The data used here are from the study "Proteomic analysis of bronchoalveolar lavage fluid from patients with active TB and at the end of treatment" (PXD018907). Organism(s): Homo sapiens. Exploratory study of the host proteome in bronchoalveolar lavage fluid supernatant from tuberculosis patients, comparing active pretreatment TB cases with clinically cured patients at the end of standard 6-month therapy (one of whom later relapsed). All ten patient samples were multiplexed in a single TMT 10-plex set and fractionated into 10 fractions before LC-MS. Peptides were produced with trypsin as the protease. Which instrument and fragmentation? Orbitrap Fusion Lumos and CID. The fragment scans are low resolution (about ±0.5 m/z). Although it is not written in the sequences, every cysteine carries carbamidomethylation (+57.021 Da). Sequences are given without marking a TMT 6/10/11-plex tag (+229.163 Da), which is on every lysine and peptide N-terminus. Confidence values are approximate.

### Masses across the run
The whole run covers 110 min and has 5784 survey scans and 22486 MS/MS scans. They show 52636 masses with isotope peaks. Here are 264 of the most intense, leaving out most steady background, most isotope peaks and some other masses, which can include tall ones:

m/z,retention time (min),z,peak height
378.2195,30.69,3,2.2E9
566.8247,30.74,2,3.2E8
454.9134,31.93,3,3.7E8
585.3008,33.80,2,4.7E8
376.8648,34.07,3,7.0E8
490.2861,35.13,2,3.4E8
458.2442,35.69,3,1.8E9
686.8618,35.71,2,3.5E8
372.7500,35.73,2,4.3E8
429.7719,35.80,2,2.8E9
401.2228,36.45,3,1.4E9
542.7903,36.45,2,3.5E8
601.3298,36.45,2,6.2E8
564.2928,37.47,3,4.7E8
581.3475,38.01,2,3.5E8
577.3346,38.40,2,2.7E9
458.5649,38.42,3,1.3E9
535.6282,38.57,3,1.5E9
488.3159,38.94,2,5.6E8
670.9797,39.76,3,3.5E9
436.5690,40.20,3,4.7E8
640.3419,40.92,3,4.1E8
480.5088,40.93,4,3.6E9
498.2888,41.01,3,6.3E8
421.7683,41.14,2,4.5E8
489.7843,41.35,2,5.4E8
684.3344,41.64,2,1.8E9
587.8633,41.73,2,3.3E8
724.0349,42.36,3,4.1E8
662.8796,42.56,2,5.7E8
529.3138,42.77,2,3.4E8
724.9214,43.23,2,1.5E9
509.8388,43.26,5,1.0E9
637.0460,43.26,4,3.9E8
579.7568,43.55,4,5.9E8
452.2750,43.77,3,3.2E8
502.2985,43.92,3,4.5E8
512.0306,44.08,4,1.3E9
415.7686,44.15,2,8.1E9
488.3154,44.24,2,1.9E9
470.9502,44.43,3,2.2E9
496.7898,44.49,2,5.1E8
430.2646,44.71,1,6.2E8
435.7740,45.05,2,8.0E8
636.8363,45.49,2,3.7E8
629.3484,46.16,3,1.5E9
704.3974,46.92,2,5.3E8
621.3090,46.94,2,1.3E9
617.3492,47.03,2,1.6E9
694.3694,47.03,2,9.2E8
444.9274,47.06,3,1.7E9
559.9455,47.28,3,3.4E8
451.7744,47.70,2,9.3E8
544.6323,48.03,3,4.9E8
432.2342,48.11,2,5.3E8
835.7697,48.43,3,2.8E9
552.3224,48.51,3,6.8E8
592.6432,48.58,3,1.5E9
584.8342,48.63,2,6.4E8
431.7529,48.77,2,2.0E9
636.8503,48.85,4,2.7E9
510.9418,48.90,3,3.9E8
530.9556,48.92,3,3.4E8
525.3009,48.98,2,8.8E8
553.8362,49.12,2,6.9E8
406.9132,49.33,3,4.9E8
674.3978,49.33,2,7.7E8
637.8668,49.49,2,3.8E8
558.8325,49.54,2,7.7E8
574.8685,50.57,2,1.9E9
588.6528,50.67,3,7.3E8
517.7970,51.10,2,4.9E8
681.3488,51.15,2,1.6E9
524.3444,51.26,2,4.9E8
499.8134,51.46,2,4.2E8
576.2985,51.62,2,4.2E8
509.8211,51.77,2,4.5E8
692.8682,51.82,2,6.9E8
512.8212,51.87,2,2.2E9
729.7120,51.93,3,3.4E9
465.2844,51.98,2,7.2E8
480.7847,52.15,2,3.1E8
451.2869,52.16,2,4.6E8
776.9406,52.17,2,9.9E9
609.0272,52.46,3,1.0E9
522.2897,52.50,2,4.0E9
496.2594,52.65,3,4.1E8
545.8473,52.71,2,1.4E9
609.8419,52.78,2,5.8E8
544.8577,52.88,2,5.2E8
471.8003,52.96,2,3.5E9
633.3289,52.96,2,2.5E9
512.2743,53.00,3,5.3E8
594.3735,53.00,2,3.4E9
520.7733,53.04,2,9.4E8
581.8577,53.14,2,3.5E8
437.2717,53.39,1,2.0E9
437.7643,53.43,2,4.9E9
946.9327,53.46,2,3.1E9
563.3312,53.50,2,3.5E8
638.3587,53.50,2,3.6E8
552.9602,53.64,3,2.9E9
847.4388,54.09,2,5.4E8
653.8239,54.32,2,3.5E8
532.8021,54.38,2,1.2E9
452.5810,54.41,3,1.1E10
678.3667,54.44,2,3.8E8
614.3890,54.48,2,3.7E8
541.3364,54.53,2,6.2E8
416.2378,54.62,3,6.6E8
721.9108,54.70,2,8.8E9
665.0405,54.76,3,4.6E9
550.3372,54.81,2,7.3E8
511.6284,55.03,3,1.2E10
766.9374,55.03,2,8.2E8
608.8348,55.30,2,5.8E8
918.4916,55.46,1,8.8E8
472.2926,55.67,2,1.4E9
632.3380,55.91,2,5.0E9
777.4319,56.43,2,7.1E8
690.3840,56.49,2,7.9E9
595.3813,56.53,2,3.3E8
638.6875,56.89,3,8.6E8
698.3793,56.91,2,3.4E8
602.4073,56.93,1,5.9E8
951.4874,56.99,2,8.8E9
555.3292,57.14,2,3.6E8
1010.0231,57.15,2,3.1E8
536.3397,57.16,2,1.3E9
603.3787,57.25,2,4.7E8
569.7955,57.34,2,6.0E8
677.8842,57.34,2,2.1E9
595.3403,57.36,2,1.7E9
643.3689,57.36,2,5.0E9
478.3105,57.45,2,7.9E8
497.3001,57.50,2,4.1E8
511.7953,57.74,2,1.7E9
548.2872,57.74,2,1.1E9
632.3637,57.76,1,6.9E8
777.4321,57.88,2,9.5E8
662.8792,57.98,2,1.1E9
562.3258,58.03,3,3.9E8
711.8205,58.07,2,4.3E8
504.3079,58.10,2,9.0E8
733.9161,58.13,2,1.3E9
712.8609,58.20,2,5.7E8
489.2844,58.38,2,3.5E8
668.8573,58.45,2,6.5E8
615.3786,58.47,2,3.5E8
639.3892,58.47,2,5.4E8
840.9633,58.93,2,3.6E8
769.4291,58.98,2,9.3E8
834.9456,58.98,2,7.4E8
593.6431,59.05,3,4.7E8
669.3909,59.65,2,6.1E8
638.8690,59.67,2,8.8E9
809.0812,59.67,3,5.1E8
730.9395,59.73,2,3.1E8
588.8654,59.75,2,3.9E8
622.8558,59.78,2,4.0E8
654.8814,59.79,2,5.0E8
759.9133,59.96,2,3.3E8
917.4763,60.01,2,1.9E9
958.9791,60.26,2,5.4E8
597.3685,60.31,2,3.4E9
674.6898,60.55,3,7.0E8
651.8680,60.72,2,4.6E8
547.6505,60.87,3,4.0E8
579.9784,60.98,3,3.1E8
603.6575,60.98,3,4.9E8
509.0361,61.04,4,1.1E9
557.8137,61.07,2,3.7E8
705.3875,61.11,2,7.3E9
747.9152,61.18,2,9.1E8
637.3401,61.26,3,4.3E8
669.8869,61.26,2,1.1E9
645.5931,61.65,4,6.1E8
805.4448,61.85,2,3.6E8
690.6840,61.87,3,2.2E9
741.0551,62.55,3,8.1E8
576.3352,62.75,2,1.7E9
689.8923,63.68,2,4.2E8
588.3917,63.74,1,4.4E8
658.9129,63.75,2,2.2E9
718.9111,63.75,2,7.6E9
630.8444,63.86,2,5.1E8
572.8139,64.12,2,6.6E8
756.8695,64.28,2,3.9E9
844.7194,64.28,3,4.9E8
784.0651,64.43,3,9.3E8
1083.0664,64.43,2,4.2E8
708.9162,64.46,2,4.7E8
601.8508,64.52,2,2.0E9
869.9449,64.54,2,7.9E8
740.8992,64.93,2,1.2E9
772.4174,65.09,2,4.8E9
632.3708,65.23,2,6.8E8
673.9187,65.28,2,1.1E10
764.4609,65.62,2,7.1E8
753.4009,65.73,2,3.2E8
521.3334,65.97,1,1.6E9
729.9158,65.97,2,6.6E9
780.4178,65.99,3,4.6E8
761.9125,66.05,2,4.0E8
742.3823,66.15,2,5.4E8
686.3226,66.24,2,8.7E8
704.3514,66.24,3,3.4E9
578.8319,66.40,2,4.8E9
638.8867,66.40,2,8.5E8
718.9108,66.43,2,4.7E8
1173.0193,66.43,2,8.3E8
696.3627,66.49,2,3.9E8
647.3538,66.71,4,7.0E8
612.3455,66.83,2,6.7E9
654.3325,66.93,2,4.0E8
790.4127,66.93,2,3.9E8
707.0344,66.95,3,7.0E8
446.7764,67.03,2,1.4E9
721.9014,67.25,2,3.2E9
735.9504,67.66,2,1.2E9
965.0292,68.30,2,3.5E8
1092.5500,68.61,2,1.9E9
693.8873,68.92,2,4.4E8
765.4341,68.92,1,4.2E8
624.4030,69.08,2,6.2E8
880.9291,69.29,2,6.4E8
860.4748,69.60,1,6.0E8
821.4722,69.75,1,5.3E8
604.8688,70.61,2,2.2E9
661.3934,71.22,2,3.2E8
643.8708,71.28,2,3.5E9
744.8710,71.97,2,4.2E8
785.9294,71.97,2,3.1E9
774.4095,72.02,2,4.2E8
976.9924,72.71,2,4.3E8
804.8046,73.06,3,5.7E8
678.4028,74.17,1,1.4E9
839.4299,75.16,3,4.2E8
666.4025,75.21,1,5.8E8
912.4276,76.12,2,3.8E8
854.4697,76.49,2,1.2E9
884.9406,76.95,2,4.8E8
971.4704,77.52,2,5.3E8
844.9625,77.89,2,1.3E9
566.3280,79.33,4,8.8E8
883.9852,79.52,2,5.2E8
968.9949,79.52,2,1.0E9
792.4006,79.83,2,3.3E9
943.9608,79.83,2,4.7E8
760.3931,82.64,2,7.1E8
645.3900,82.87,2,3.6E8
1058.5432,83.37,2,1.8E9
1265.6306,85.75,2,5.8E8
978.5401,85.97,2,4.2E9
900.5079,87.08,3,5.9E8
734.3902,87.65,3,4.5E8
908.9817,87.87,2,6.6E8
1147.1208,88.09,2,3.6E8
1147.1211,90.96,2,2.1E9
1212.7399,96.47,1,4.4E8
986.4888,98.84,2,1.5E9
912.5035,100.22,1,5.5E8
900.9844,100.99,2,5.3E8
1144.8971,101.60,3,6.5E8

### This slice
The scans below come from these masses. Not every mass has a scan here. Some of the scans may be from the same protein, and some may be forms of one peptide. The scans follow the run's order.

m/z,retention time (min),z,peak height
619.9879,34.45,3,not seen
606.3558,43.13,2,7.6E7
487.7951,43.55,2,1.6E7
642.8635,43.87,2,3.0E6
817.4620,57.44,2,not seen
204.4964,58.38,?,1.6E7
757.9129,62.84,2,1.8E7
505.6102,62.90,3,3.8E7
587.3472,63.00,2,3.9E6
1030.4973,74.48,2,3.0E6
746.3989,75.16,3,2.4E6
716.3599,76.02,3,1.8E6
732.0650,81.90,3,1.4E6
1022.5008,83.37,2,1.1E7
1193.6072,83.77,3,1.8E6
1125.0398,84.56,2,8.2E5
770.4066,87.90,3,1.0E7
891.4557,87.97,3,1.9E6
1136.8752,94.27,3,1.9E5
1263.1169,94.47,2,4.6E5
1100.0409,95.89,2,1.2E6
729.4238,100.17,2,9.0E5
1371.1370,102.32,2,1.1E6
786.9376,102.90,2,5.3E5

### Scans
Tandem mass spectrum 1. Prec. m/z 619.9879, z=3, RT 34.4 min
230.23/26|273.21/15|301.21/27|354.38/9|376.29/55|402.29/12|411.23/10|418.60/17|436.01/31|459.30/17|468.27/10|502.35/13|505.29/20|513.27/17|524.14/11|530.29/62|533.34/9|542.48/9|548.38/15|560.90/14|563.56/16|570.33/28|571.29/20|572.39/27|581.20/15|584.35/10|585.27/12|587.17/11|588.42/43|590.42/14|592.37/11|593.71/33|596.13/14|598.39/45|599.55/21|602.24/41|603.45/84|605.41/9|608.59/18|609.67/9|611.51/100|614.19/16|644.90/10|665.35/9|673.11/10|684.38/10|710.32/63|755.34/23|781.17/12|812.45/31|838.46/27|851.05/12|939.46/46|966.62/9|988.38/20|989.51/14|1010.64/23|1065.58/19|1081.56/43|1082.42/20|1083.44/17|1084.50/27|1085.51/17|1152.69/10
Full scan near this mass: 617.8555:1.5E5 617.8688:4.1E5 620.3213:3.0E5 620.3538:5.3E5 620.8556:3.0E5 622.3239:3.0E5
Peptide call: DETAVQDYHGHK (90%)
Source protein: Prolyl endopeptidase (PREP, P48147)
Peak labels:
| m/z | ion |
|---|---|
| 354.38 | y4^2 |
| 376.29 | y1 |
| 436.01 | y5^2 |
| 513.27 | y2 |
| 570.33 | y3 |
| 614.19 | parent-H2O^3 |
| 644.90 | b9^2 |
| 988.38 | b7 |
| 989.51 | b7 13C |

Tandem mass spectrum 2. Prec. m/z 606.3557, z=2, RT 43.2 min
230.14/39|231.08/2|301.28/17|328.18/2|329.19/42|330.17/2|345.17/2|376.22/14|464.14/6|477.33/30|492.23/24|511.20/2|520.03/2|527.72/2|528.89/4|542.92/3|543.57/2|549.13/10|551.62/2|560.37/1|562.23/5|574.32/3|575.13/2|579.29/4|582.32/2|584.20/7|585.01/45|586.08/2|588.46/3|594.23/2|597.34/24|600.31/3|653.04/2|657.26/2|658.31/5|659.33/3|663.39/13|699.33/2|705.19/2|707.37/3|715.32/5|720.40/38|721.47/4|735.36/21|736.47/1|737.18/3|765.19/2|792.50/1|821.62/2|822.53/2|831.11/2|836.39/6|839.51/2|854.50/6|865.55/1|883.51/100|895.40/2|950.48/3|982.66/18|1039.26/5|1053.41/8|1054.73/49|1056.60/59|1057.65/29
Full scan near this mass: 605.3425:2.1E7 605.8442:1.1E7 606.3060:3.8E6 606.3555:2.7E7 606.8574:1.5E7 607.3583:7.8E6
Peptide call: VYGGETK (95%)
Source protein: Immunoglobulin J chain (JCHAIN, P01591)
Peak labels:
| m/z | ion |
|---|---|
| 301.28 | a1 |
| 329.19 | b1 |
| 376.22 | y1 |
| 477.33 | y2 |
| 492.23 | b2 |
| 549.13 | b3 |
| 597.34 | parent-H2O^2 |
| 663.39 | y4 |
| 707.37 | a5 |
| 720.40 | y5 |
| 721.47 | y5 13C |
| 735.36 | b5 |
| 736.47 | b5 13C |
| 836.39 | b6 |
| 883.51 | y6 |

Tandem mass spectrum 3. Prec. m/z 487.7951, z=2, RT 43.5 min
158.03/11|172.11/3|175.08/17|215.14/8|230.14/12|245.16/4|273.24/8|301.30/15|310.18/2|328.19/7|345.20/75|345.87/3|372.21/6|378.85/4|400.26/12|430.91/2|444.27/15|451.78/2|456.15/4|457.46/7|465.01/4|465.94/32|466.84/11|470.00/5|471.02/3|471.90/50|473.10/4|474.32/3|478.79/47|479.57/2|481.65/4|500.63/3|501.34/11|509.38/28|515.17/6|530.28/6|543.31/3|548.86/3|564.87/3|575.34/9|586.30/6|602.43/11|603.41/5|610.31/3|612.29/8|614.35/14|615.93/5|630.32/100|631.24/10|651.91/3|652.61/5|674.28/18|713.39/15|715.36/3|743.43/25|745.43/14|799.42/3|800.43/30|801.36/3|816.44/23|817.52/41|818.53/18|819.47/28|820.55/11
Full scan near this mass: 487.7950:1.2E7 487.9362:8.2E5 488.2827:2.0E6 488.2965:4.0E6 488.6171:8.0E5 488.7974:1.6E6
Peptide call: AVTELGR (99%)
Source protein: HLA class II histocompatibility antigen, DRB1 beta chain (HLA-DRB1, P01911) (or a close relative)
Peak labels:
| m/z | ion |
|---|---|
| 158.03 | y1-NH3 |
| 175.08 | y1 |
| 215.14 | y2-NH3 |
| 273.24 | a1 |
| 301.30 | b1 |
| 328.19 | y3-NH3 |
| 345.20 | y3 |
| 372.21 | a2 |
| 400.26 | b2 |
| 456.15 | y4-H2O |
| 478.79 | parent-H2O^2 |
| 501.34 | b3 |
| 575.34 | y5 |
| 612.29 | b4-H2O |
| 630.32 | b4 |
| 631.24 | b4 13C |
| 674.28 | y6 |
| 743.43 | b5 |
| 800.43 | b6 |
| 801.36 | b6 13C |

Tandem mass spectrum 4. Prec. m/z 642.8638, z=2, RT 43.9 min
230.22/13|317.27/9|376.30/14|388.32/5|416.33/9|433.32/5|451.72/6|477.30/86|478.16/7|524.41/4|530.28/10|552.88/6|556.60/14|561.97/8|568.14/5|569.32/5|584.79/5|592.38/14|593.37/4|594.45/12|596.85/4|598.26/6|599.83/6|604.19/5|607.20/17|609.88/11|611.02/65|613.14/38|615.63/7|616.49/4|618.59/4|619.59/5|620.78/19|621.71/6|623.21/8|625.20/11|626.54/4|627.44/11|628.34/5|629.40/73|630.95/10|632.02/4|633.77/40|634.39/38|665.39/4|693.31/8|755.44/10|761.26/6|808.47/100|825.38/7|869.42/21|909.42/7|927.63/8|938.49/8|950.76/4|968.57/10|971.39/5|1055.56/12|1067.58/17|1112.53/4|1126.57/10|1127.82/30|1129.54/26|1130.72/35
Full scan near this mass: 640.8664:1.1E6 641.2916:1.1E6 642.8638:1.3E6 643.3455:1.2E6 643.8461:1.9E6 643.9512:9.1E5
Peptide call: SVNYDTK (99%)
Source protein: Lysosome-associated membrane glycoprotein 1 (LAMP1, P11279)
Peak labels:
| m/z | ion |
|---|---|
| 317.27 | b1 |
| 376.30 | y1 |
| 388.32 | a2 |
| 416.33 | b2 |
| 477.30 | y2 |
| 478.16 | y2 13C |
| 530.28 | b3 |
| 592.38 | y3 |
| 593.37 | y3 13C |
| 633.77 | parent-H2O^2 |
| 665.39 | a4 |
| 693.31 | b4 |
| 755.44 | y4 |
| 808.47 | b5 |
| 869.42 | y5 |
| 909.42 | b6 |
| 968.57 | y6 |

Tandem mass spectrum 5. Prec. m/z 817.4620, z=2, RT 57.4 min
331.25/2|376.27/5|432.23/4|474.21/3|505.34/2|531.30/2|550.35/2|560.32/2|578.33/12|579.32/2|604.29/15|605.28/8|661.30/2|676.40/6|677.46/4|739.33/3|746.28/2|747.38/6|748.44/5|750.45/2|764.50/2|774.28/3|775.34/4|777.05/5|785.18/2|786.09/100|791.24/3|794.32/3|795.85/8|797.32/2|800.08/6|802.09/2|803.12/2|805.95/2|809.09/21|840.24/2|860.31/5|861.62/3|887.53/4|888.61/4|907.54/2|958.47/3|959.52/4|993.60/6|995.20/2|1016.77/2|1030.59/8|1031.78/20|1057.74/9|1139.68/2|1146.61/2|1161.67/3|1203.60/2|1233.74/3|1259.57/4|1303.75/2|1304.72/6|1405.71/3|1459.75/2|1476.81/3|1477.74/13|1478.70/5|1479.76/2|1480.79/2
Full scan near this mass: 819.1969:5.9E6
Peptide call: TASDGLLAGNEK (99%)
Source protein: Keratin, type I cytoskeletal 19 (KRT19, P08727) (or a close relative)
Peak labels:
| m/z | ion |
|---|---|
| 331.25 | b1 |
| 376.27 | y1 |
| 505.34 | y2 |
| 604.29 | b4 |
| 605.28 | b4 13C |
| 661.30 | b5 |
| 676.40 | y4 |
| 747.38 | y5 |
| 774.28 | b6 |
| 887.53 | b7 |
| 958.47 | b8 |
| 1030.59 | y8 |

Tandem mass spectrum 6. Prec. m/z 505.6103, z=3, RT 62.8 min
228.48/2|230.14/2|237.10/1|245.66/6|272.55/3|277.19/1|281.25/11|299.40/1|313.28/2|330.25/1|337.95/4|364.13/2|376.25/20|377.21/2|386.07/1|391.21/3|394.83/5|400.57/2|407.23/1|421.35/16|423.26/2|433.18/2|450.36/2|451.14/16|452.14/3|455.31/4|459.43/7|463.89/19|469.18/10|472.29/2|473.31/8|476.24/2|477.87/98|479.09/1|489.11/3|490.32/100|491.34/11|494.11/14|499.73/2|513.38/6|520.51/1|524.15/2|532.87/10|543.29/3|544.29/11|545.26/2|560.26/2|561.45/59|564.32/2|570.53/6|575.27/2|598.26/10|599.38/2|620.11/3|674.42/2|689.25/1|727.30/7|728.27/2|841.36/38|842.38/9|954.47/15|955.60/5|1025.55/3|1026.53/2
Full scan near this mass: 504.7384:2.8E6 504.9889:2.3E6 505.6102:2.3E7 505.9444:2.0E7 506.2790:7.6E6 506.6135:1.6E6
Peptide call: FIAVEQEFFR (90%)
Source protein: Epididymis-specific alpha-mannosidase (MAN2B2, Q9Y2E5)
Peak labels:
| m/z | ion |
|---|---|
| 281.25 | b3^2 |
| 459.43 | b6^2 |
| 469.18 | y3 |
| 473.31 | b2-NH3 |
| 477.87 | y7^2 |
| 490.32 | b2 |
| 491.34 | b2 13C |
| 513.38 | y8^2 |
| 543.29 | b3-H2O |
| 544.29 | b3-NH3 |
| 545.26 | b3-NH3 13C |
| 561.45 | b3 |
| 598.26 | y4 |
| 599.38 | y4 13C |
| 954.47 | y7 |
| 955.60 | y7 13C |
| 1025.55 | y8 |
| 1026.53 | y8 13C |

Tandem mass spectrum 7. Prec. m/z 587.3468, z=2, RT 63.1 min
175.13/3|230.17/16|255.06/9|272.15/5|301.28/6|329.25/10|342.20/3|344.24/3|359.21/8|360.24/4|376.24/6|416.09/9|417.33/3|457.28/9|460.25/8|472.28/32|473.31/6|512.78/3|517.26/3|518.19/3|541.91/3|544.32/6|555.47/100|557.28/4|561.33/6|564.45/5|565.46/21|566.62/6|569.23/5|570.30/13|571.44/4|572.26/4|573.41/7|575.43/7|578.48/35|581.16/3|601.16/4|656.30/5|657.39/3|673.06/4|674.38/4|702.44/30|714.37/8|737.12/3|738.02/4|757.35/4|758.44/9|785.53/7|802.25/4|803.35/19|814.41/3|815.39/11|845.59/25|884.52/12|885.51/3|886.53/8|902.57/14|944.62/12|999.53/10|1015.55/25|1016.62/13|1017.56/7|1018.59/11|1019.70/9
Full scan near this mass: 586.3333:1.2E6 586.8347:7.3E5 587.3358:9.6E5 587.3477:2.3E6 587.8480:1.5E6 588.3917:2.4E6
Peptide call: VMLETVPR (99%)
Source protein: HLA class II histocompatibility antigen, DRB1 beta chain (HLA-DRB1, P01911) (or a close relative)
Peak labels:
| m/z | ion |
|---|---|
| 175.13 | y1 |
| 255.06 | y2-NH3 |
| 272.15 | y2 |
| 329.25 | b1 |
| 460.25 | b2 |
| 472.28 | y4 |
| 473.31 | y4 13C |
| 555.47 | b3-H2O |
| 573.41 | b3 |
| 578.48 | parent-H2O^2 |
| 674.38 | a4 |
| 702.44 | b4 |
| 714.37 | y6 |
| 785.53 | b5-H2O |
| 803.35 | b5 |
| 845.59 | y7 |
| 884.52 | b6-H2O |
| 885.51 | b6-H2O 13C |
| 902.57 | b6 |
| 999.53 | b7 |

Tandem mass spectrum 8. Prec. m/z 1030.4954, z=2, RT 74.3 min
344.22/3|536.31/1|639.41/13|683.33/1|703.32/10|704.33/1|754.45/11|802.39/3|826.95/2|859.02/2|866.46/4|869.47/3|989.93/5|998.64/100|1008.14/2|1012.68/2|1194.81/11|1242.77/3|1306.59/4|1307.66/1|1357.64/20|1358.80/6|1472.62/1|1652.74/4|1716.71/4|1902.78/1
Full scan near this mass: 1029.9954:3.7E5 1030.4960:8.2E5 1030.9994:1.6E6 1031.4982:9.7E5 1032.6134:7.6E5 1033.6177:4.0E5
Peptide call: NPM[Oxidation]DYPVEDAFCK (90%); alternatively NP[Oxidation]MDYPVEDAFCK (10%)
Source protein: Retinoic acid-induced protein 3 (GPRC5A, Q8NFJ5)
Peak labels (top candidate):
| m/z | ion |
|---|---|
| 344.22 | b1 |
| 536.31 | y2 |
| 683.33 | y3 |
| 703.32 | b4 |
| 704.33 | b4 13C |
| 754.45 | y4 |
| 859.02 | y12^2 |
| 866.46 | b5 |
| 869.47 | y5 |
| 998.64 | y6 |
| 1194.81 | y8 |
| 1306.59 | b9 |
| 1307.66 | b9 13C |
| 1357.64 | y9 |
| 1358.80 | y9 13C |
| 1716.71 | y12 |

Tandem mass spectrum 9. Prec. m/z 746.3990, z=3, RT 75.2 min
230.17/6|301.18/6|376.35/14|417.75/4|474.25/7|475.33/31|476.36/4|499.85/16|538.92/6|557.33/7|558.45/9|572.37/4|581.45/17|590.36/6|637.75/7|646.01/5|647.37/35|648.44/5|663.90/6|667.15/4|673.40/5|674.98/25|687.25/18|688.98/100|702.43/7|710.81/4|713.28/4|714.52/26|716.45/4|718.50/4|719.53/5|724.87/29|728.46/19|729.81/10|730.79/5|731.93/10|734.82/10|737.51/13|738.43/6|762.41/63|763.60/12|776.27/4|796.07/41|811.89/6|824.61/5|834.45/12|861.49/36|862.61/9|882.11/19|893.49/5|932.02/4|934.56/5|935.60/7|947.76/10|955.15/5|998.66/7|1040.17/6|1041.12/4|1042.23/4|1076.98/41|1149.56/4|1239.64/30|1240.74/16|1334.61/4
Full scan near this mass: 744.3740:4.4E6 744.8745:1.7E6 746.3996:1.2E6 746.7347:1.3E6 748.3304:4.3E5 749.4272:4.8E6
Peptide call: VTQEFLEYHVN[Deamidated]GDVK (99%)
Source protein: Epididymis-specific alpha-mannosidase (MAN2B2, Q9Y2E5)
Peak labels:
| m/z | ion |
|---|---|
| 301.18 | a1 |
| 376.35 | y1 |
| 475.33 | y2 |
| 476.36 | y2 13C |
| 499.85 | y7^2 |
| 538.92 | b7^2 |
| 558.45 | b3 |
| 581.45 | y8^2 |
| 590.36 | y3 |
| 646.01 | y9^2 |
| 647.37 | y4 |
| 648.44 | y4 13C |
| 687.25 | b4 |
| 688.98 | b9^2 |
| 702.43 | y10^2 |
| 729.81 | b10-H2O^2 or b10-NH3^2 |
| 762.41 | y5 |
| 763.60 | y5 13C |
| 796.07 | b11^2 |
| 824.61 | b12^2 |
| 834.45 | b5 |
| 861.49 | y6 |
| 862.61 | y6 13C |
| 882.11 | b13^2 |
| 955.15 | y14^2 |
| 998.66 | y7 |
| 1239.64 | b8 |
| 1240.74 | b8 13C |

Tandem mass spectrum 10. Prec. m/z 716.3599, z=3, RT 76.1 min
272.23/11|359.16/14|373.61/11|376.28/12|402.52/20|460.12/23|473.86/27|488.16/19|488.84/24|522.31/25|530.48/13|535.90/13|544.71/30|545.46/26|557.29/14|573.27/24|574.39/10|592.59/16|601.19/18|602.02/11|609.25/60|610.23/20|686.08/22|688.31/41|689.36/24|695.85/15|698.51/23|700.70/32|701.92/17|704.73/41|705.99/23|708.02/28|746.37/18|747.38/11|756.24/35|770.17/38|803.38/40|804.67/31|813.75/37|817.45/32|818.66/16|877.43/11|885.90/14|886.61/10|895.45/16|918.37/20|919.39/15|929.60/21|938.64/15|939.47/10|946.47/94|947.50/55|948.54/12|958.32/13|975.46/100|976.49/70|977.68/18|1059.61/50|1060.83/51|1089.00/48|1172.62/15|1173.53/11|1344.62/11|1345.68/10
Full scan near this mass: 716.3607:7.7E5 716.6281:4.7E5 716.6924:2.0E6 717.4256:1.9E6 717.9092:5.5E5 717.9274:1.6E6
Peptide call: MVIDEELLGDGHSYSPR (99%)
Source protein: Proteasome subunit beta type-4 (PSMB4, P28070)
Peak labels:
| m/z | ion |
|---|---|
| 272.23 | y2 |
| 359.16 | y3 |
| 488.16 | y9^2 |
| 522.31 | y4 |
| 530.48 | b7^2 |
| 535.90 | y10-H2O^2 |
| 544.71 | y10^2 |
| 573.27 | b3 |
| 574.39 | b3 13C |
| 601.19 | y11^2 |
| 609.25 | y5 |
| 610.23 | y5 13C |
| 688.31 | b4 |
| 689.36 | b4 13C |
| 746.37 | y6 |
| 747.38 | y6 13C |
| 770.17 | b12^2 |
| 803.38 | y7 |
| 813.75 | b13^2 |
| 817.45 | b5 |
| 918.37 | y8 |
| 919.39 | y8 13C |
| 929.60 | b15-H2O^2 |
| 938.64 | b15^2 |
| 946.47 | b6 |
| 947.50 | b6 13C |
| 975.46 | y9 |
| 976.49 | y9 13C |
| 1059.61 | b7 |
| 1172.62 | b8 |
| 1173.53 | b8 13C |
| 1344.62 | b10 |
| 1345.68 | b10 13C |

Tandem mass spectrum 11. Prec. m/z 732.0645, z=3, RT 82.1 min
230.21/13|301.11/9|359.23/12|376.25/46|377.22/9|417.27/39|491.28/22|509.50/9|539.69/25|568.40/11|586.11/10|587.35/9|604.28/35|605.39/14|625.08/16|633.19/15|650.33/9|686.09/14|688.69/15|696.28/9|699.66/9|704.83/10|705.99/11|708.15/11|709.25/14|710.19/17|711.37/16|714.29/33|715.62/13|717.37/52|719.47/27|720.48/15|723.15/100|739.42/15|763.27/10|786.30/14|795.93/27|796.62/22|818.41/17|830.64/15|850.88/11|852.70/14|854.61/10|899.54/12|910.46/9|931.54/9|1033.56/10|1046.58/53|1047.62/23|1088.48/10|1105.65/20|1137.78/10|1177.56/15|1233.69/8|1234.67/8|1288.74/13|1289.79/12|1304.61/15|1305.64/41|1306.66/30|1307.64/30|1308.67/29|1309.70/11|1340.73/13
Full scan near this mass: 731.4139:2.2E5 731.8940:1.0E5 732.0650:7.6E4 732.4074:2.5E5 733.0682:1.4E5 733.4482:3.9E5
Peptide call: AEENLIYDYHLIDK (99%)
Source protein: Transcobalamin-1 (TCN1, P20061)
Peak labels:
| m/z | ion |
|---|---|
| 301.11 | b1 |
| 359.23 | y1-NH3 or y4^2 |
| 376.25 | y1 |
| 377.22 | y1 13C |
| 491.28 | y2 |
| 509.50 | y6^2 |
| 604.28 | y3 |
| 605.39 | y3 13C |
| 704.83 | y9^2 |
| 717.37 | y4 |
| 739.42 | b10^2 |
| 786.30 | b5 |
| 795.93 | b11^2 |
| 818.41 | y11^2 |
| 852.70 | b12^2 |
| 854.61 | y5 |
| 899.54 | b6 |
| 910.46 | b13^2 |
| 1177.56 | b8 |
| 1340.73 | b9 |

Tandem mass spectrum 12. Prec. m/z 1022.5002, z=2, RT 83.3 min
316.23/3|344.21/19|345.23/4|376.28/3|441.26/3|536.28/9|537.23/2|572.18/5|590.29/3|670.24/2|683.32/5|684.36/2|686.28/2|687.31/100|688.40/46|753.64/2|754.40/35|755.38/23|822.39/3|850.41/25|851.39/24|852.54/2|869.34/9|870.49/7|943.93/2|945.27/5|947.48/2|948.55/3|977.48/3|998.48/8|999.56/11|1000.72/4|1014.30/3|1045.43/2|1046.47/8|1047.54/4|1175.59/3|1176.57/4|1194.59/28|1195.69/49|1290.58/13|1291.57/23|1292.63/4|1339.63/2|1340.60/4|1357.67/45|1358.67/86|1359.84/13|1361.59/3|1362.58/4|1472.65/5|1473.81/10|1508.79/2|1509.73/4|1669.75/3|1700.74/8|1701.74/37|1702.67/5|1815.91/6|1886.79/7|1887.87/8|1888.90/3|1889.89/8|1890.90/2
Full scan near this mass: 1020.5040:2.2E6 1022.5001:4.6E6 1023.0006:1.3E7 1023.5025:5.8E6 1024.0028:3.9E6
Against scan 8, this peptide measures about 15.99 Da lighter. The peaks in common include scan 8's b1, y2, y3, y4, y5, y6, y8 and y9. Moved by the same mass: that scan's b4 to 687.31, b5 to 850.41, b9 to 1290.58, y12 to 1700.74.
Peptide call: NPMDYPVEDAFCK (99%)
Source protein: Retinoic acid-induced protein 3 (GPRC5A, Q8NFJ5)
Peak labels:
| m/z | ion |
|---|---|
| 316.23 | a1 |
| 344.21 | b1 |
| 376.28 | y1 |
| 441.26 | b2 |
| 536.28 | y2 |
| 537.23 | y2 13C |
| 572.18 | b3 |
| 670.24 | b4-NH3 |
| 683.32 | y3 |
| 684.36 | y3 13C |
| 687.31 | b4 |
| 688.40 | b4 13C |
| 754.40 | y4 |
| 822.39 | a5 |
| 850.41 | b5 |
| 869.34 | y5 |
| 947.48 | b6 |
| 998.48 | y6 |
| 1046.47 | b7 |
| 1047.54 | b7 13C |
| 1175.59 | b8 |
| 1176.57 | y8-H2O |
| 1194.59 | y8 |
| 1290.58 | b9 |
| 1339.63 | y9-H2O |
| 1340.60 | y9-NH3 |
| 1357.67 | y9 |
| 1361.59 | b10 |
| 1472.65 | y10 |
| 1508.79 | b11 |
| 1700.74 | y12 |

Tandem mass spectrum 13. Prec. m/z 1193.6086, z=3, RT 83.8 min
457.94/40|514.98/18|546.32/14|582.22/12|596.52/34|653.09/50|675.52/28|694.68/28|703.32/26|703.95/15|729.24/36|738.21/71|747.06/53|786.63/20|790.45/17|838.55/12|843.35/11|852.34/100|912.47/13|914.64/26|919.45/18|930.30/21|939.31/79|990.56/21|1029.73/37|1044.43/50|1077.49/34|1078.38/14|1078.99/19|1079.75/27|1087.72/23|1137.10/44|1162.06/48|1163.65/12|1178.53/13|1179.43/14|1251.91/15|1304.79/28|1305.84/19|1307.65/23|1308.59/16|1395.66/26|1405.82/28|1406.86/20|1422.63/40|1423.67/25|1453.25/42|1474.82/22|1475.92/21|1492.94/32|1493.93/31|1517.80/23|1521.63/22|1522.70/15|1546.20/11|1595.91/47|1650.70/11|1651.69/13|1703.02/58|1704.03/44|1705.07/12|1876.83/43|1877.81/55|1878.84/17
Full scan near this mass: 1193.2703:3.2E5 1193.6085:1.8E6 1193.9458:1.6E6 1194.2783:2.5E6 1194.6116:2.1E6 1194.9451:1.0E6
Peptide call: KVLDNYLTSPLPEEVDETSAEDEGVSQR (99%)
Source protein: Chloride intracellular channel protein 1 (CLIC1, O00299)
Peak labels:
| m/z | ion |
|---|---|
| 457.94 | b4^2 |
| 514.98 | b5^2 |
| 546.32 | y5 |
| 596.52 | b6^2 |
| 653.09 | b7^2 |
| 747.06 | b9^2 |
| 790.45 | y7 |
| 852.34 | b11^2 |
| 914.64 | b4 |
| 919.45 | y8 |
| 939.31 | y17^2 |
| 990.56 | y9 |
| 1029.73 | b14^2 |
| 1044.43 | y19^2 |
| 1077.49 | y10 |
| 1078.38 | y10 13C |
| 1087.72 | y20^2 |
| 1137.10 | b16^2 |
| 1178.53 | y11 |
| 1251.91 | b18^2 |
| 1304.79 | b7 |
| 1305.84 | b7 13C |
| 1307.65 | y12 |
| 1308.59 | y12 13C |
| 1395.66 | b21^2 |
| 1405.82 | b8 |
| 1406.86 | b8 13C |
| 1422.63 | y13 |
| 1423.67 | y13 13C |
| 1474.82 | b9-H2O |
| 1492.94 | b9 |
| 1493.93 | b9 13C |
| 1521.63 | y14 |
| 1522.70 | y14 13C |
| 1546.20 | b24^2 |
| 1650.70 | y15 |
| 1651.69 | y15 13C |
| 1703.02 | b11 or b27^2 |
| 1876.83 | y17 |
| 1877.81 | y17 13C |

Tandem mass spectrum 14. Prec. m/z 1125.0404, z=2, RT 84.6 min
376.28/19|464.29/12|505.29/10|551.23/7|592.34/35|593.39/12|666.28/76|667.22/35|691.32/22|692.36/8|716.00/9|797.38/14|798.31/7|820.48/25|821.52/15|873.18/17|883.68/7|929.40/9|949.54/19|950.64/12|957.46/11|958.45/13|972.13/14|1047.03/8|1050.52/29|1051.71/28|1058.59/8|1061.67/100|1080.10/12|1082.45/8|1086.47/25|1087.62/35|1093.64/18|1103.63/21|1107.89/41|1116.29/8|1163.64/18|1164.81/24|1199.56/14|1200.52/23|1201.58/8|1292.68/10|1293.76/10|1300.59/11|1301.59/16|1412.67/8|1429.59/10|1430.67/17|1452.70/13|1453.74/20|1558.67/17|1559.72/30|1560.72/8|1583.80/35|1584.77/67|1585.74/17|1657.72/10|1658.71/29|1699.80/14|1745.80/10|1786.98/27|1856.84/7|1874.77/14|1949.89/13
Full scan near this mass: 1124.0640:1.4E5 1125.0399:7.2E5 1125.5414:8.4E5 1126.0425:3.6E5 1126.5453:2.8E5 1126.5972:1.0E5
Peptide call: AYSDMCELTEEVSEK (99%)
Source protein: Regulator of microtubule dynamics protein 3 (RMDN3, Q96TC7)
Peak labels:
| m/z | ion |
|---|---|
| 376.28 | y1 |
| 464.29 | b2 |
| 505.29 | y2 |
| 551.23 | b3 |
| 592.34 | y3 |
| 593.39 | y3 13C |
| 666.28 | b4 |
| 667.22 | b4 13C |
| 691.32 | y4 |
| 692.36 | y4 13C |
| 797.38 | b5 |
| 798.31 | b5 13C |
| 820.48 | y5 |
| 821.52 | y5 13C |
| 929.40 | a6 |
| 949.54 | y6 |
| 950.64 | y6 13C |
| 957.46 | b6 |
| 1050.52 | y7 |
| 1086.47 | b7 |
| 1116.29 | parent-H2O^2 |
| 1163.64 | y8 |
| 1199.56 | b8 |
| 1292.68 | y9 |
| 1293.76 | y9 13C |
| 1300.59 | b9 |
| 1429.59 | b10 |
| 1452.70 | y10 |
| 1558.67 | b11 |
| 1583.80 | y11 |
| 1657.72 | b12 |
| 1856.84 | b14-NH3 |

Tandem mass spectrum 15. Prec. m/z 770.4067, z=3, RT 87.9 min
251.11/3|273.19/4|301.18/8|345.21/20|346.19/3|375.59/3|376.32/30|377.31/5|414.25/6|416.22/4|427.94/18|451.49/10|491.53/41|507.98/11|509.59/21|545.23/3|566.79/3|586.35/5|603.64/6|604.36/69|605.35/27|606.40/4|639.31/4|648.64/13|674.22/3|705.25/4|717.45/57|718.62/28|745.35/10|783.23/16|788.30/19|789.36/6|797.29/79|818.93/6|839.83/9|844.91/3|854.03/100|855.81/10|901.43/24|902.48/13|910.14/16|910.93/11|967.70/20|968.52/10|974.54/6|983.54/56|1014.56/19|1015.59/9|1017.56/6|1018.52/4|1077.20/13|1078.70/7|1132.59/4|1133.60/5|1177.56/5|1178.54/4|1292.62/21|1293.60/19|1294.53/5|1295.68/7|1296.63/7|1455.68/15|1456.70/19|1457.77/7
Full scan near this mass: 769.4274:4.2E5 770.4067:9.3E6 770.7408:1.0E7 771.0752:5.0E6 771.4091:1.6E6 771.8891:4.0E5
Against scan 11, the neutral mass is about 115.03 Da heavier. The peaks in common include that scan's y1, y2, y3, y4 and y6^2. Moved by the same mass: scan 11's b1 to 416.22 (b2 here), b5 to 901.43 (b6 here), b6 to 1014.56 (b7 here), b8 to 1292.62 (b9 here), b9 to 1455.68 (b10 here).
Peptide call: N[Deamidated]AEENLIYDYHLIDK (95%)
Source protein: Transcobalamin-1 (TCN1, P20061)
Peak labels:
| m/z | ion |
|---|---|
| 345.21 | b1 |
| 376.32 | y1 |
| 377.31 | y1 13C |
| 416.22 | b2 |
| 427.94 | y5^2 |
| 451.49 | b6^2 |
| 491.53 | y2 |
| 507.98 | b7^2 or y10^3 |
| 509.59 | y6^2 |
| 545.23 | b3 |
| 566.79 | y7^2 |
| 586.35 | y3-H2O |
| 604.36 | y3 |
| 605.35 | y3 13C |
| 639.31 | y8-H2O^2 |
| 648.64 | y8^2 |
| 674.22 | b4 |
| 717.45 | y4 |
| 718.62 | y4 13C |
| 788.30 | b5 |
| 789.36 | b5 13C |
| 797.29 | b11^2 |
| 818.93 | y11^2 |
| 901.43 | b6 |
| 902.48 | b6 13C |
| 910.14 | b13^2 |
| 967.70 | b14^2 |
| 1014.56 | b7 |
| 1015.59 | b7 13C |
| 1017.56 | y6 |
| 1018.52 | y6 13C |
| 1132.59 | y7 |
| 1177.56 | b8 |
| 1178.54 | b8 13C |
| 1292.62 | b9 |
| 1293.60 | b9 13C |
| 1295.68 | y8 |
| 1296.63 | y8 13C |
| 1455.68 | b10 |

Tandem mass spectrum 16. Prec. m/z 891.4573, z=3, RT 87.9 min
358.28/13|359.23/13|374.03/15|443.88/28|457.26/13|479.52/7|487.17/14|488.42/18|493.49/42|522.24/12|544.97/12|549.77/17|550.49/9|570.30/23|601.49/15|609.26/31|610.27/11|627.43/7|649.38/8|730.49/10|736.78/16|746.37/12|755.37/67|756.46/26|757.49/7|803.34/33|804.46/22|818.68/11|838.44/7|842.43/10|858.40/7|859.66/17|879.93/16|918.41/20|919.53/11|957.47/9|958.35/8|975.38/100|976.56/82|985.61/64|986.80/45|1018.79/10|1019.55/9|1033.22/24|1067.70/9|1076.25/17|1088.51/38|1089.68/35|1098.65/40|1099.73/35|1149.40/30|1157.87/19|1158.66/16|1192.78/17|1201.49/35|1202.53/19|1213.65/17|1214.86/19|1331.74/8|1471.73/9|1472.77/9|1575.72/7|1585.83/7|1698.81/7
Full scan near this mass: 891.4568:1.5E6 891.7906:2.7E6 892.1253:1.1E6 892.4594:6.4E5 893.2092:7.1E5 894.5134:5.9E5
Against scan 10, the neutral mass is about 525.29 Da heavier. Recurring here: that scan's y5, y6, y7, y8, y9, y9^2, y10^2 and y11^2. Shifted by that mass, divided by the ion's charge: that scan's b3 to 1098.65 (b8 here), b4 to 1213.65 (b9 here), b6 to 1471.73 (b11 here), b13^2 to 1076.25 (b18^2 here).
Peptide call: QVLGQMVIDEELLGDGHSYSPR (99%)
Source protein: Proteasome subunit beta type-4 (PSMB4, P28070)
Peak labels:
| m/z | ion |
|---|---|
| 358.28 | b1 |
| 359.23 | y3 |
| 457.26 | b2 |
| 487.17 | y13^3 |
| 488.42 | y9^2 |
| 493.49 | b7^2 |
| 522.24 | y4 |
| 544.97 | y10^2 |
| 549.77 | b8^2 |
| 570.30 | b3 |
| 601.49 | y11^2 |
| 609.26 | y5 |
| 610.27 | y5 13C |
| 627.43 | b4 |
| 730.49 | y13^2 |
| 736.78 | b11^2 |
| 746.37 | y6 |
| 755.37 | b5 |
| 756.46 | b5 13C |
| 803.34 | y7 |
| 804.46 | y7 13C |
| 858.40 | a6 |
| 918.41 | y8 |
| 919.53 | y8 13C |
| 957.47 | y9-H2O or a7 |
| 975.38 | y9 |
| 985.61 | b7 |
| 986.80 | b7 13C |
| 1076.25 | b18^2 |
| 1088.51 | y10 |
| 1098.65 | b8 |
| 1099.73 | b8 13C |
| 1157.87 | b19^2 or y21^2 |
| 1201.49 | y11 |
| 1202.53 | y11 13C |
| 1213.65 | b9 |
| 1471.73 | b11 |
| 1472.77 | b11 13C |

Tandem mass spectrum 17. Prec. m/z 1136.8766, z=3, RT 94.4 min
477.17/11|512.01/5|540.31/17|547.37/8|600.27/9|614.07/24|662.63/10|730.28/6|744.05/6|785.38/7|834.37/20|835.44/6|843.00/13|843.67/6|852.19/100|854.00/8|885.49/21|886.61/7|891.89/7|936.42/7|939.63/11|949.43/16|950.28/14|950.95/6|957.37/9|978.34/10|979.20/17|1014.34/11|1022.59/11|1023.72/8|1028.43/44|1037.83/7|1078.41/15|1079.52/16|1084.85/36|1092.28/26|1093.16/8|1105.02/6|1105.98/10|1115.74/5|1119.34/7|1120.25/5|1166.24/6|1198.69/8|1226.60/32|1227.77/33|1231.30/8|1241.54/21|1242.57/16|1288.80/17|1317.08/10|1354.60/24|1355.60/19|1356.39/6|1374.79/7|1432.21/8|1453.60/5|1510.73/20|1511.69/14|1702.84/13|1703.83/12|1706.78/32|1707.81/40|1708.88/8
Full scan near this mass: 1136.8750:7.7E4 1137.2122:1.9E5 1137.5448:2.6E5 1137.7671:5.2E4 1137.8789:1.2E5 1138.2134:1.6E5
Peptide call: TYIYDHGFPYTDPVGVLYEDGDDTVATR (99%)
Source protein: Phosphatidylcholine-sterol acyltransferase (LCAT, P04180)
Peak labels:
| m/z | ion |
|---|---|
| 512.01 | b6^2 |
| 540.31 | b7^2 |
| 547.37 | y5 |
| 614.07 | b8^2 |
| 662.63 | b9^2 |
| 744.05 | b10^2 |
| 834.37 | y8 |
| 835.44 | y8 13C |
| 852.19 | b12^2 |
| 854.00 | y16^2 |
| 885.49 | b5 |
| 886.61 | b5 13C |
| 949.43 | y9 |
| 978.34 | b15^2 |
| 1022.59 | b6 |
| 1023.72 | b6 13C |
| 1028.43 | b16^2 |
| 1078.41 | y10 |
| 1079.52 | b7 |
| 1084.85 | b17^2 |
| 1092.28 | y20^2 |
| 1166.24 | b18^2 |
| 1198.69 | a8 |
| 1226.60 | b8 |
| 1241.54 | y11 |
| 1242.57 | y11 13C |
| 1317.08 | b21^2 |
| 1354.60 | y12 |
| 1355.60 | y12 13C |
| 1453.60 | y13 |
| 1510.73 | y14 |
| 1511.69 | y14 13C |
| 1702.84 | b12 |
| 1703.83 | b12 13C |
| 1706.78 | y16 |
| 1707.81 | y16 13C |

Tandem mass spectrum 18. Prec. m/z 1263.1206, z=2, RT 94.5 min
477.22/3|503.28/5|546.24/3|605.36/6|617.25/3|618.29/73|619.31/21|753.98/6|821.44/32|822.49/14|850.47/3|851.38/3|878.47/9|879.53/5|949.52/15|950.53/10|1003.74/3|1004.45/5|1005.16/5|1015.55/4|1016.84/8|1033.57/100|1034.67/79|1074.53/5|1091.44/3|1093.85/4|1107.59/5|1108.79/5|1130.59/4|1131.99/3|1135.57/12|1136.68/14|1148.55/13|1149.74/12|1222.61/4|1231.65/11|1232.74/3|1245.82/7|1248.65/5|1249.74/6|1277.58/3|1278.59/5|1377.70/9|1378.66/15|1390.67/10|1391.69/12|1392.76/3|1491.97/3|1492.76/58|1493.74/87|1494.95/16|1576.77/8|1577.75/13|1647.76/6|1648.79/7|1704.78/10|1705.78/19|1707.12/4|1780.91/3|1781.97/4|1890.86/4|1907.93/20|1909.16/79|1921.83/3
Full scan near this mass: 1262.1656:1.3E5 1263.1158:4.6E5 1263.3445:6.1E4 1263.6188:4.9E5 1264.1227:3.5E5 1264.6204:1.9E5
Peptide call: ICDPYAWLEDPDSEQTK (99%)
Source protein: Prolyl endopeptidase (PREP, P48147)
Peak labels:
| m/z | ion |
|---|---|
| 477.22 | y2 |
| 503.28 | b2 |
| 605.36 | y3 |
| 618.29 | b3 |
| 619.31 | b3 13C |
| 821.44 | y5 |
| 822.49 | y5 13C |
| 850.47 | a5 |
| 878.47 | b5 |
| 879.53 | b5 13C |
| 949.52 | b6 |
| 950.53 | b6 13C |
| 1015.55 | y7-H2O |
| 1033.57 | y7 |
| 1034.67 | y7 13C |
| 1107.59 | a7 |
| 1130.59 | y8-H2O |
| 1135.57 | b7 |
| 1148.55 | y8 |
| 1231.65 | b8-NH3 |
| 1232.74 | b8-NH3 13C |
| 1248.65 | b8 |
| 1277.58 | y9 |
| 1377.70 | b9 |
| 1390.67 | y10 |
| 1492.76 | b10 |
| 1576.77 | y11 |
| 1647.76 | y12 |
| 1648.79 | y12 13C |
| 1704.78 | b12 |
| 1890.86 | y14-NH3 |
| 1907.93 | y14 |

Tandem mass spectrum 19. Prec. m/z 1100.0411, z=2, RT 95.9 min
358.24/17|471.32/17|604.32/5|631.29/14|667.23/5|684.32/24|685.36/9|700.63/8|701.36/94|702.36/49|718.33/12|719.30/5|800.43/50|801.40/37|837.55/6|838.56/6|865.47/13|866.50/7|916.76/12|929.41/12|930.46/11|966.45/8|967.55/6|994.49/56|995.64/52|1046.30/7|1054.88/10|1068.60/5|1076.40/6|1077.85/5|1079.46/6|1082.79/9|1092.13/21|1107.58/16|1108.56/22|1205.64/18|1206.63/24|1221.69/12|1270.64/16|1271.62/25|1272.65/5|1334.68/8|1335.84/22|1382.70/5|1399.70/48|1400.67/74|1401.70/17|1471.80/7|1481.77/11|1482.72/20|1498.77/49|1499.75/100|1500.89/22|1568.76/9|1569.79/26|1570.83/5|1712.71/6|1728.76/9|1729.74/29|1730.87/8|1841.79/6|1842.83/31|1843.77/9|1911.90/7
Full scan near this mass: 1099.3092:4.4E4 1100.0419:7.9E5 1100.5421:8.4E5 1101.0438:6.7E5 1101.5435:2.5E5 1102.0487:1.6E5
Peptide call: QLCSFEIYEVPWENR (99%)
Source protein: Cystatin-SN (CST1, P01037)
Peak labels:
| m/z | ion |
|---|---|
| 358.24 | b1 |
| 471.32 | b2 |
| 604.32 | y4 |
| 631.29 | b3 |
| 684.32 | y5-NH3 |
| 685.36 | y5-NH3 13C |
| 701.36 | y5 |
| 702.36 | y5 13C |
| 718.33 | b4 |
| 719.30 | b4 13C |
| 800.43 | y6 |
| 837.55 | a5 |
| 865.47 | b5 |
| 866.50 | b5 13C |
| 929.41 | y7 |
| 966.45 | a6 |
| 994.49 | b6 |
| 1107.58 | b7 |
| 1205.64 | y9 |
| 1270.64 | b8 |
| 1334.68 | y10 |
| 1382.70 | b9-NH3 |
| 1399.70 | b9 |
| 1481.77 | y11 |
| 1498.77 | b10 |
| 1568.76 | y12 |
| 1728.76 | y13 |
| 1841.79 | y14 |

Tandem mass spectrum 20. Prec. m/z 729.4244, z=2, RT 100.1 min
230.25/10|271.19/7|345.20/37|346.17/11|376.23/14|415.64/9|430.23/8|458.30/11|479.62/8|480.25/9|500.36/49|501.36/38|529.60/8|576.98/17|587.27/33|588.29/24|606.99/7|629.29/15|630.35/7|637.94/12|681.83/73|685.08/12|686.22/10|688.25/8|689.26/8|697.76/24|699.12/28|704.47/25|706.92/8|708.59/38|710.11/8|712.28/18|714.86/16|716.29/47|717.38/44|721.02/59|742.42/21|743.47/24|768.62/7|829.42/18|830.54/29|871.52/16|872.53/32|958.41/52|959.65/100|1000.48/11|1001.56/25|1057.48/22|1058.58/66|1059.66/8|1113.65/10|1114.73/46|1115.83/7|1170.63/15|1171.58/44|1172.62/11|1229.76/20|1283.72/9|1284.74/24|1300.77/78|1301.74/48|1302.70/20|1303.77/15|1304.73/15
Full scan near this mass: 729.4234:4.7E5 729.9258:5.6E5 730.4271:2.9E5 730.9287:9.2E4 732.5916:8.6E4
Peptide call: DLEELEVILR (99%)
Source protein: Regulator of microtubule dynamics protein 3 (RMDN3, Q96TC7)
Peak labels:
| m/z | ion |
|---|---|
| 271.19 | y2-NH3 |
| 345.20 | b1 |
| 430.23 | a2 |
| 458.30 | b2 |
| 500.36 | y4 |
| 587.27 | b3 |
| 629.29 | y5 |
| 630.35 | y5 13C |
| 688.25 | a4 |
| 716.29 | b4 |
| 742.42 | y6 |
| 829.42 | b5 |
| 871.52 | y7 |
| 958.41 | b6 |
| 1000.48 | y8 |
| 1057.48 | b7 |
| 1113.65 | y9 |
| 1170.63 | b8 |
| 1283.72 | b9 |

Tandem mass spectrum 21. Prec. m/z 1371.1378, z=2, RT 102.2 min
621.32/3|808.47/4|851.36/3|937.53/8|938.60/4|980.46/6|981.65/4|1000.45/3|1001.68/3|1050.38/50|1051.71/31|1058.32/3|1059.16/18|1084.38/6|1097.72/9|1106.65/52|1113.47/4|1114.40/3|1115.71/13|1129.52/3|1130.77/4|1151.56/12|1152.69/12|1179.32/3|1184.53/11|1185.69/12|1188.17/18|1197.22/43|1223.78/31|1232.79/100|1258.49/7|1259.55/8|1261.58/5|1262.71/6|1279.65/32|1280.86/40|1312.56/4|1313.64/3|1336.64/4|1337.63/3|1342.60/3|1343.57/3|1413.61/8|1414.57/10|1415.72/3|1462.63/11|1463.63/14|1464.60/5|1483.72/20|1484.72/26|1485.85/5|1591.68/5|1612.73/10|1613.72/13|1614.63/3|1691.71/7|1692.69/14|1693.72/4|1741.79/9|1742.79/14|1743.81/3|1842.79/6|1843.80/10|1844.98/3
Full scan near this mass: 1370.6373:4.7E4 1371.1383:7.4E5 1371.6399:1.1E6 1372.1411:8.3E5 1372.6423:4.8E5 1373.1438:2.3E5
Peptide call: AYSQEEITQGFEETGDTLYAPY (90%)
Source protein: Retinoic acid-induced protein 3 (GPRC5A, Q8NFJ5)
Peak labels:
| m/z | ion |
|---|---|
| 808.47 | b5 |
| 937.53 | b6 |
| 938.60 | b6 13C |
| 1000.45 | y9 |
| 1050.38 | b7 |
| 1129.52 | y10 |
| 1151.56 | b8 |
| 1258.49 | y11 |
| 1261.58 | b9-H2O |
| 1262.71 | b9-NH3 |
| 1279.65 | b9 |
| 1336.64 | b10 |
| 1337.63 | b10 13C |
| 1462.63 | y13 |
| 1483.72 | b11 |
| 1612.73 | b12 |
| 1691.71 | y15 |
| 1741.79 | b13 |
| 1842.79 | b14 |

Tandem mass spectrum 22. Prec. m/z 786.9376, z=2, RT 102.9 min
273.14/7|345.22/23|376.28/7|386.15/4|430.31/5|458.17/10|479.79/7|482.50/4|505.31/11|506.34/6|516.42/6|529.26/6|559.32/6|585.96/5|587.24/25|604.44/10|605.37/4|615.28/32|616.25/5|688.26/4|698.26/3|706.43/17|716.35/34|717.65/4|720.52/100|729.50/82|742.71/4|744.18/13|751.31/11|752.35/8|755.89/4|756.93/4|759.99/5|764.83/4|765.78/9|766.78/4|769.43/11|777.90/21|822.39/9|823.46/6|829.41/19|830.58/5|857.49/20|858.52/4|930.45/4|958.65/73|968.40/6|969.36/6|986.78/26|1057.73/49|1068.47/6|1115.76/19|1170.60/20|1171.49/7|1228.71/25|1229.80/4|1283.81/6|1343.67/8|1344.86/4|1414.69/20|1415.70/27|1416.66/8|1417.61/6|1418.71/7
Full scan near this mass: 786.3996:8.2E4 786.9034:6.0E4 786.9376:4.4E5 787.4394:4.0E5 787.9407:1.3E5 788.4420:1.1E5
Against scan 20, the neutral mass is about 115.03 Da heavier. The peaks in common include scan 20's b2, b3, b4, b5, b6, b7, b8 and b9. Moved by the same mass: that scan's y4 to 615.28 (y5 here), y5 to 744.18 (y6 here), y6 to 857.49 (y7 here), y7 to 986.78 (y8 here), y8 to 1115.76 (y9 here).
Peptide call: DLEELEVILRD (99%)
Source protein: Regulator of microtubule dynamics protein 3 (RMDN3, Q96TC7)
Peak labels:
| m/z | ion |
|---|---|
| 273.14 | y2-NH3 |
| 345.22 | b1 |
| 386.15 | y3-NH3 |
| 430.31 | a2 |
| 458.17 | b2 |
| 516.42 | y4 |
| 559.32 | a3 |
| 587.24 | b3 |
| 615.28 | y5 |
| 616.25 | y5 13C |
| 688.26 | a4 |
| 698.26 | b4-H2O |
| 716.35 | b4 |
| 720.52 | b10^2 |
| 744.18 | y6 |
| 777.90 | parent-H2O^2 |
| 829.41 | b5 |
| 830.58 | b5 13C |
| 857.49 | y7 |
| 858.52 | y7 13C |
| 930.45 | a6 |
| 958.65 | b6 |
| 968.40 | y8-H2O |
| 986.78 | y8 |
| 1057.73 | b7 |
| 1115.76 | y9 |
| 1170.60 | b8 |
| 1171.49 | b8 13C |
| 1228.71 | y10 |
| 1229.80 | y10 13C |
| 1283.81 | b9 |

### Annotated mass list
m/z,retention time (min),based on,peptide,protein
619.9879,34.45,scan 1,DETAVQDYHGHK,PREP
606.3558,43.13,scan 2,VYGGETK,JCHAIN
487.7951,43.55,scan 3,AVTELGR,HLA-DRB1 (or a close relative)
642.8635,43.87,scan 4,SVNYDTK,LAMP1
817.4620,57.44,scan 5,TASDGLLAGNEK,KRT19 (or a close relative)
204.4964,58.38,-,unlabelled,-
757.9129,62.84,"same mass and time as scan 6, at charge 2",FIAVEQEFFR,MAN2B2
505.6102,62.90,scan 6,FIAVEQEFFR,MAN2B2
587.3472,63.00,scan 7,VMLETVPR,HLA-DRB1 (or a close relative)
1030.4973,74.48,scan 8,NPM[Oxidation]DYPVEDAFCK (site uncertain),GPRC5A
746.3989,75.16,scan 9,VTQEFLEYHVN[Deamidated]GDVK,MAN2B2
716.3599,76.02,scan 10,MVIDEELLGDGHSYSPR,PSMB4
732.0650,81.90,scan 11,AEENLIYDYHLIDK,TCN1
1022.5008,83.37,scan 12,NPMDYPVEDAFCK,GPRC5A
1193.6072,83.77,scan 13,KVLDNYLTSPLPEEVDETSAEDEGVSQR,CLIC1
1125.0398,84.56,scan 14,AYSDMCELTEEVSEK,RMDN3
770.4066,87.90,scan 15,N[Deamidated]AEENLIYDYHLIDK,TCN1
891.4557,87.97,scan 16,QVLGQMVIDEELLGDGHSYSPR,PSMB4
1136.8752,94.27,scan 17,TYIYDHGFPYTDPVGVLYEDGDDTVATR,LCAT
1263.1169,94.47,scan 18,ICDPYAWLEDPDSEQTK,PREP
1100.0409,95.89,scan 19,QLCSFEIYEVPWENR,CST1
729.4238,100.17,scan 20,DLEELEVILR,RMDN3
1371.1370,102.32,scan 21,AYSQEEITQGFEETGDTLYAPY,GPRC5A
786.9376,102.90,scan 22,DLEELEVILRD,RMDN3

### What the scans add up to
- Scans 1 and 18: 2 peptides of Prolyl endopeptidase (PREP, P48147). These scans cover residues 12-40 of its 710 residues.
- Scans 3 and 7: 2 peptides of HLA class II histocompatibility antigen, DRB1 beta chain (HLA-DRB1, P01911). These scans cover residues 78-84 and 188-195 of its 266 residues. Each could also come from a close relative.
- Scans 6 and 9: 2 peptides of Epididymis-specific alpha-mannosidase (MAN2B2, Q9Y2E5). These scans cover residues 72-81 and 613-627 of its 1009 residues.
- Scans 8, 12 and 21: 2 peptides of Retinoic acid-induced protein 3 (GPRC5A, Q8NFJ5). These scans cover residues 273-285 and 299-320 of its 357 residues.
- Scans 10 and 16: 2 peptides of Proteasome subunit beta type-4 (PSMB4, P28070). These scans cover residues 110-131 of its 264 residues.
- Scans 11 and 15: 2 peptides of Transcobalamin-1 (TCN1, P20061). These scans cover residues 107-121 of its 433 residues.
- Scans 14, 20 and 22: 3 peptides of Regulator of microtubule dynamics protein 3 (RMDN3, Q96TC7). These scans cover residues 283-297 and 460-470 of its 470 residues.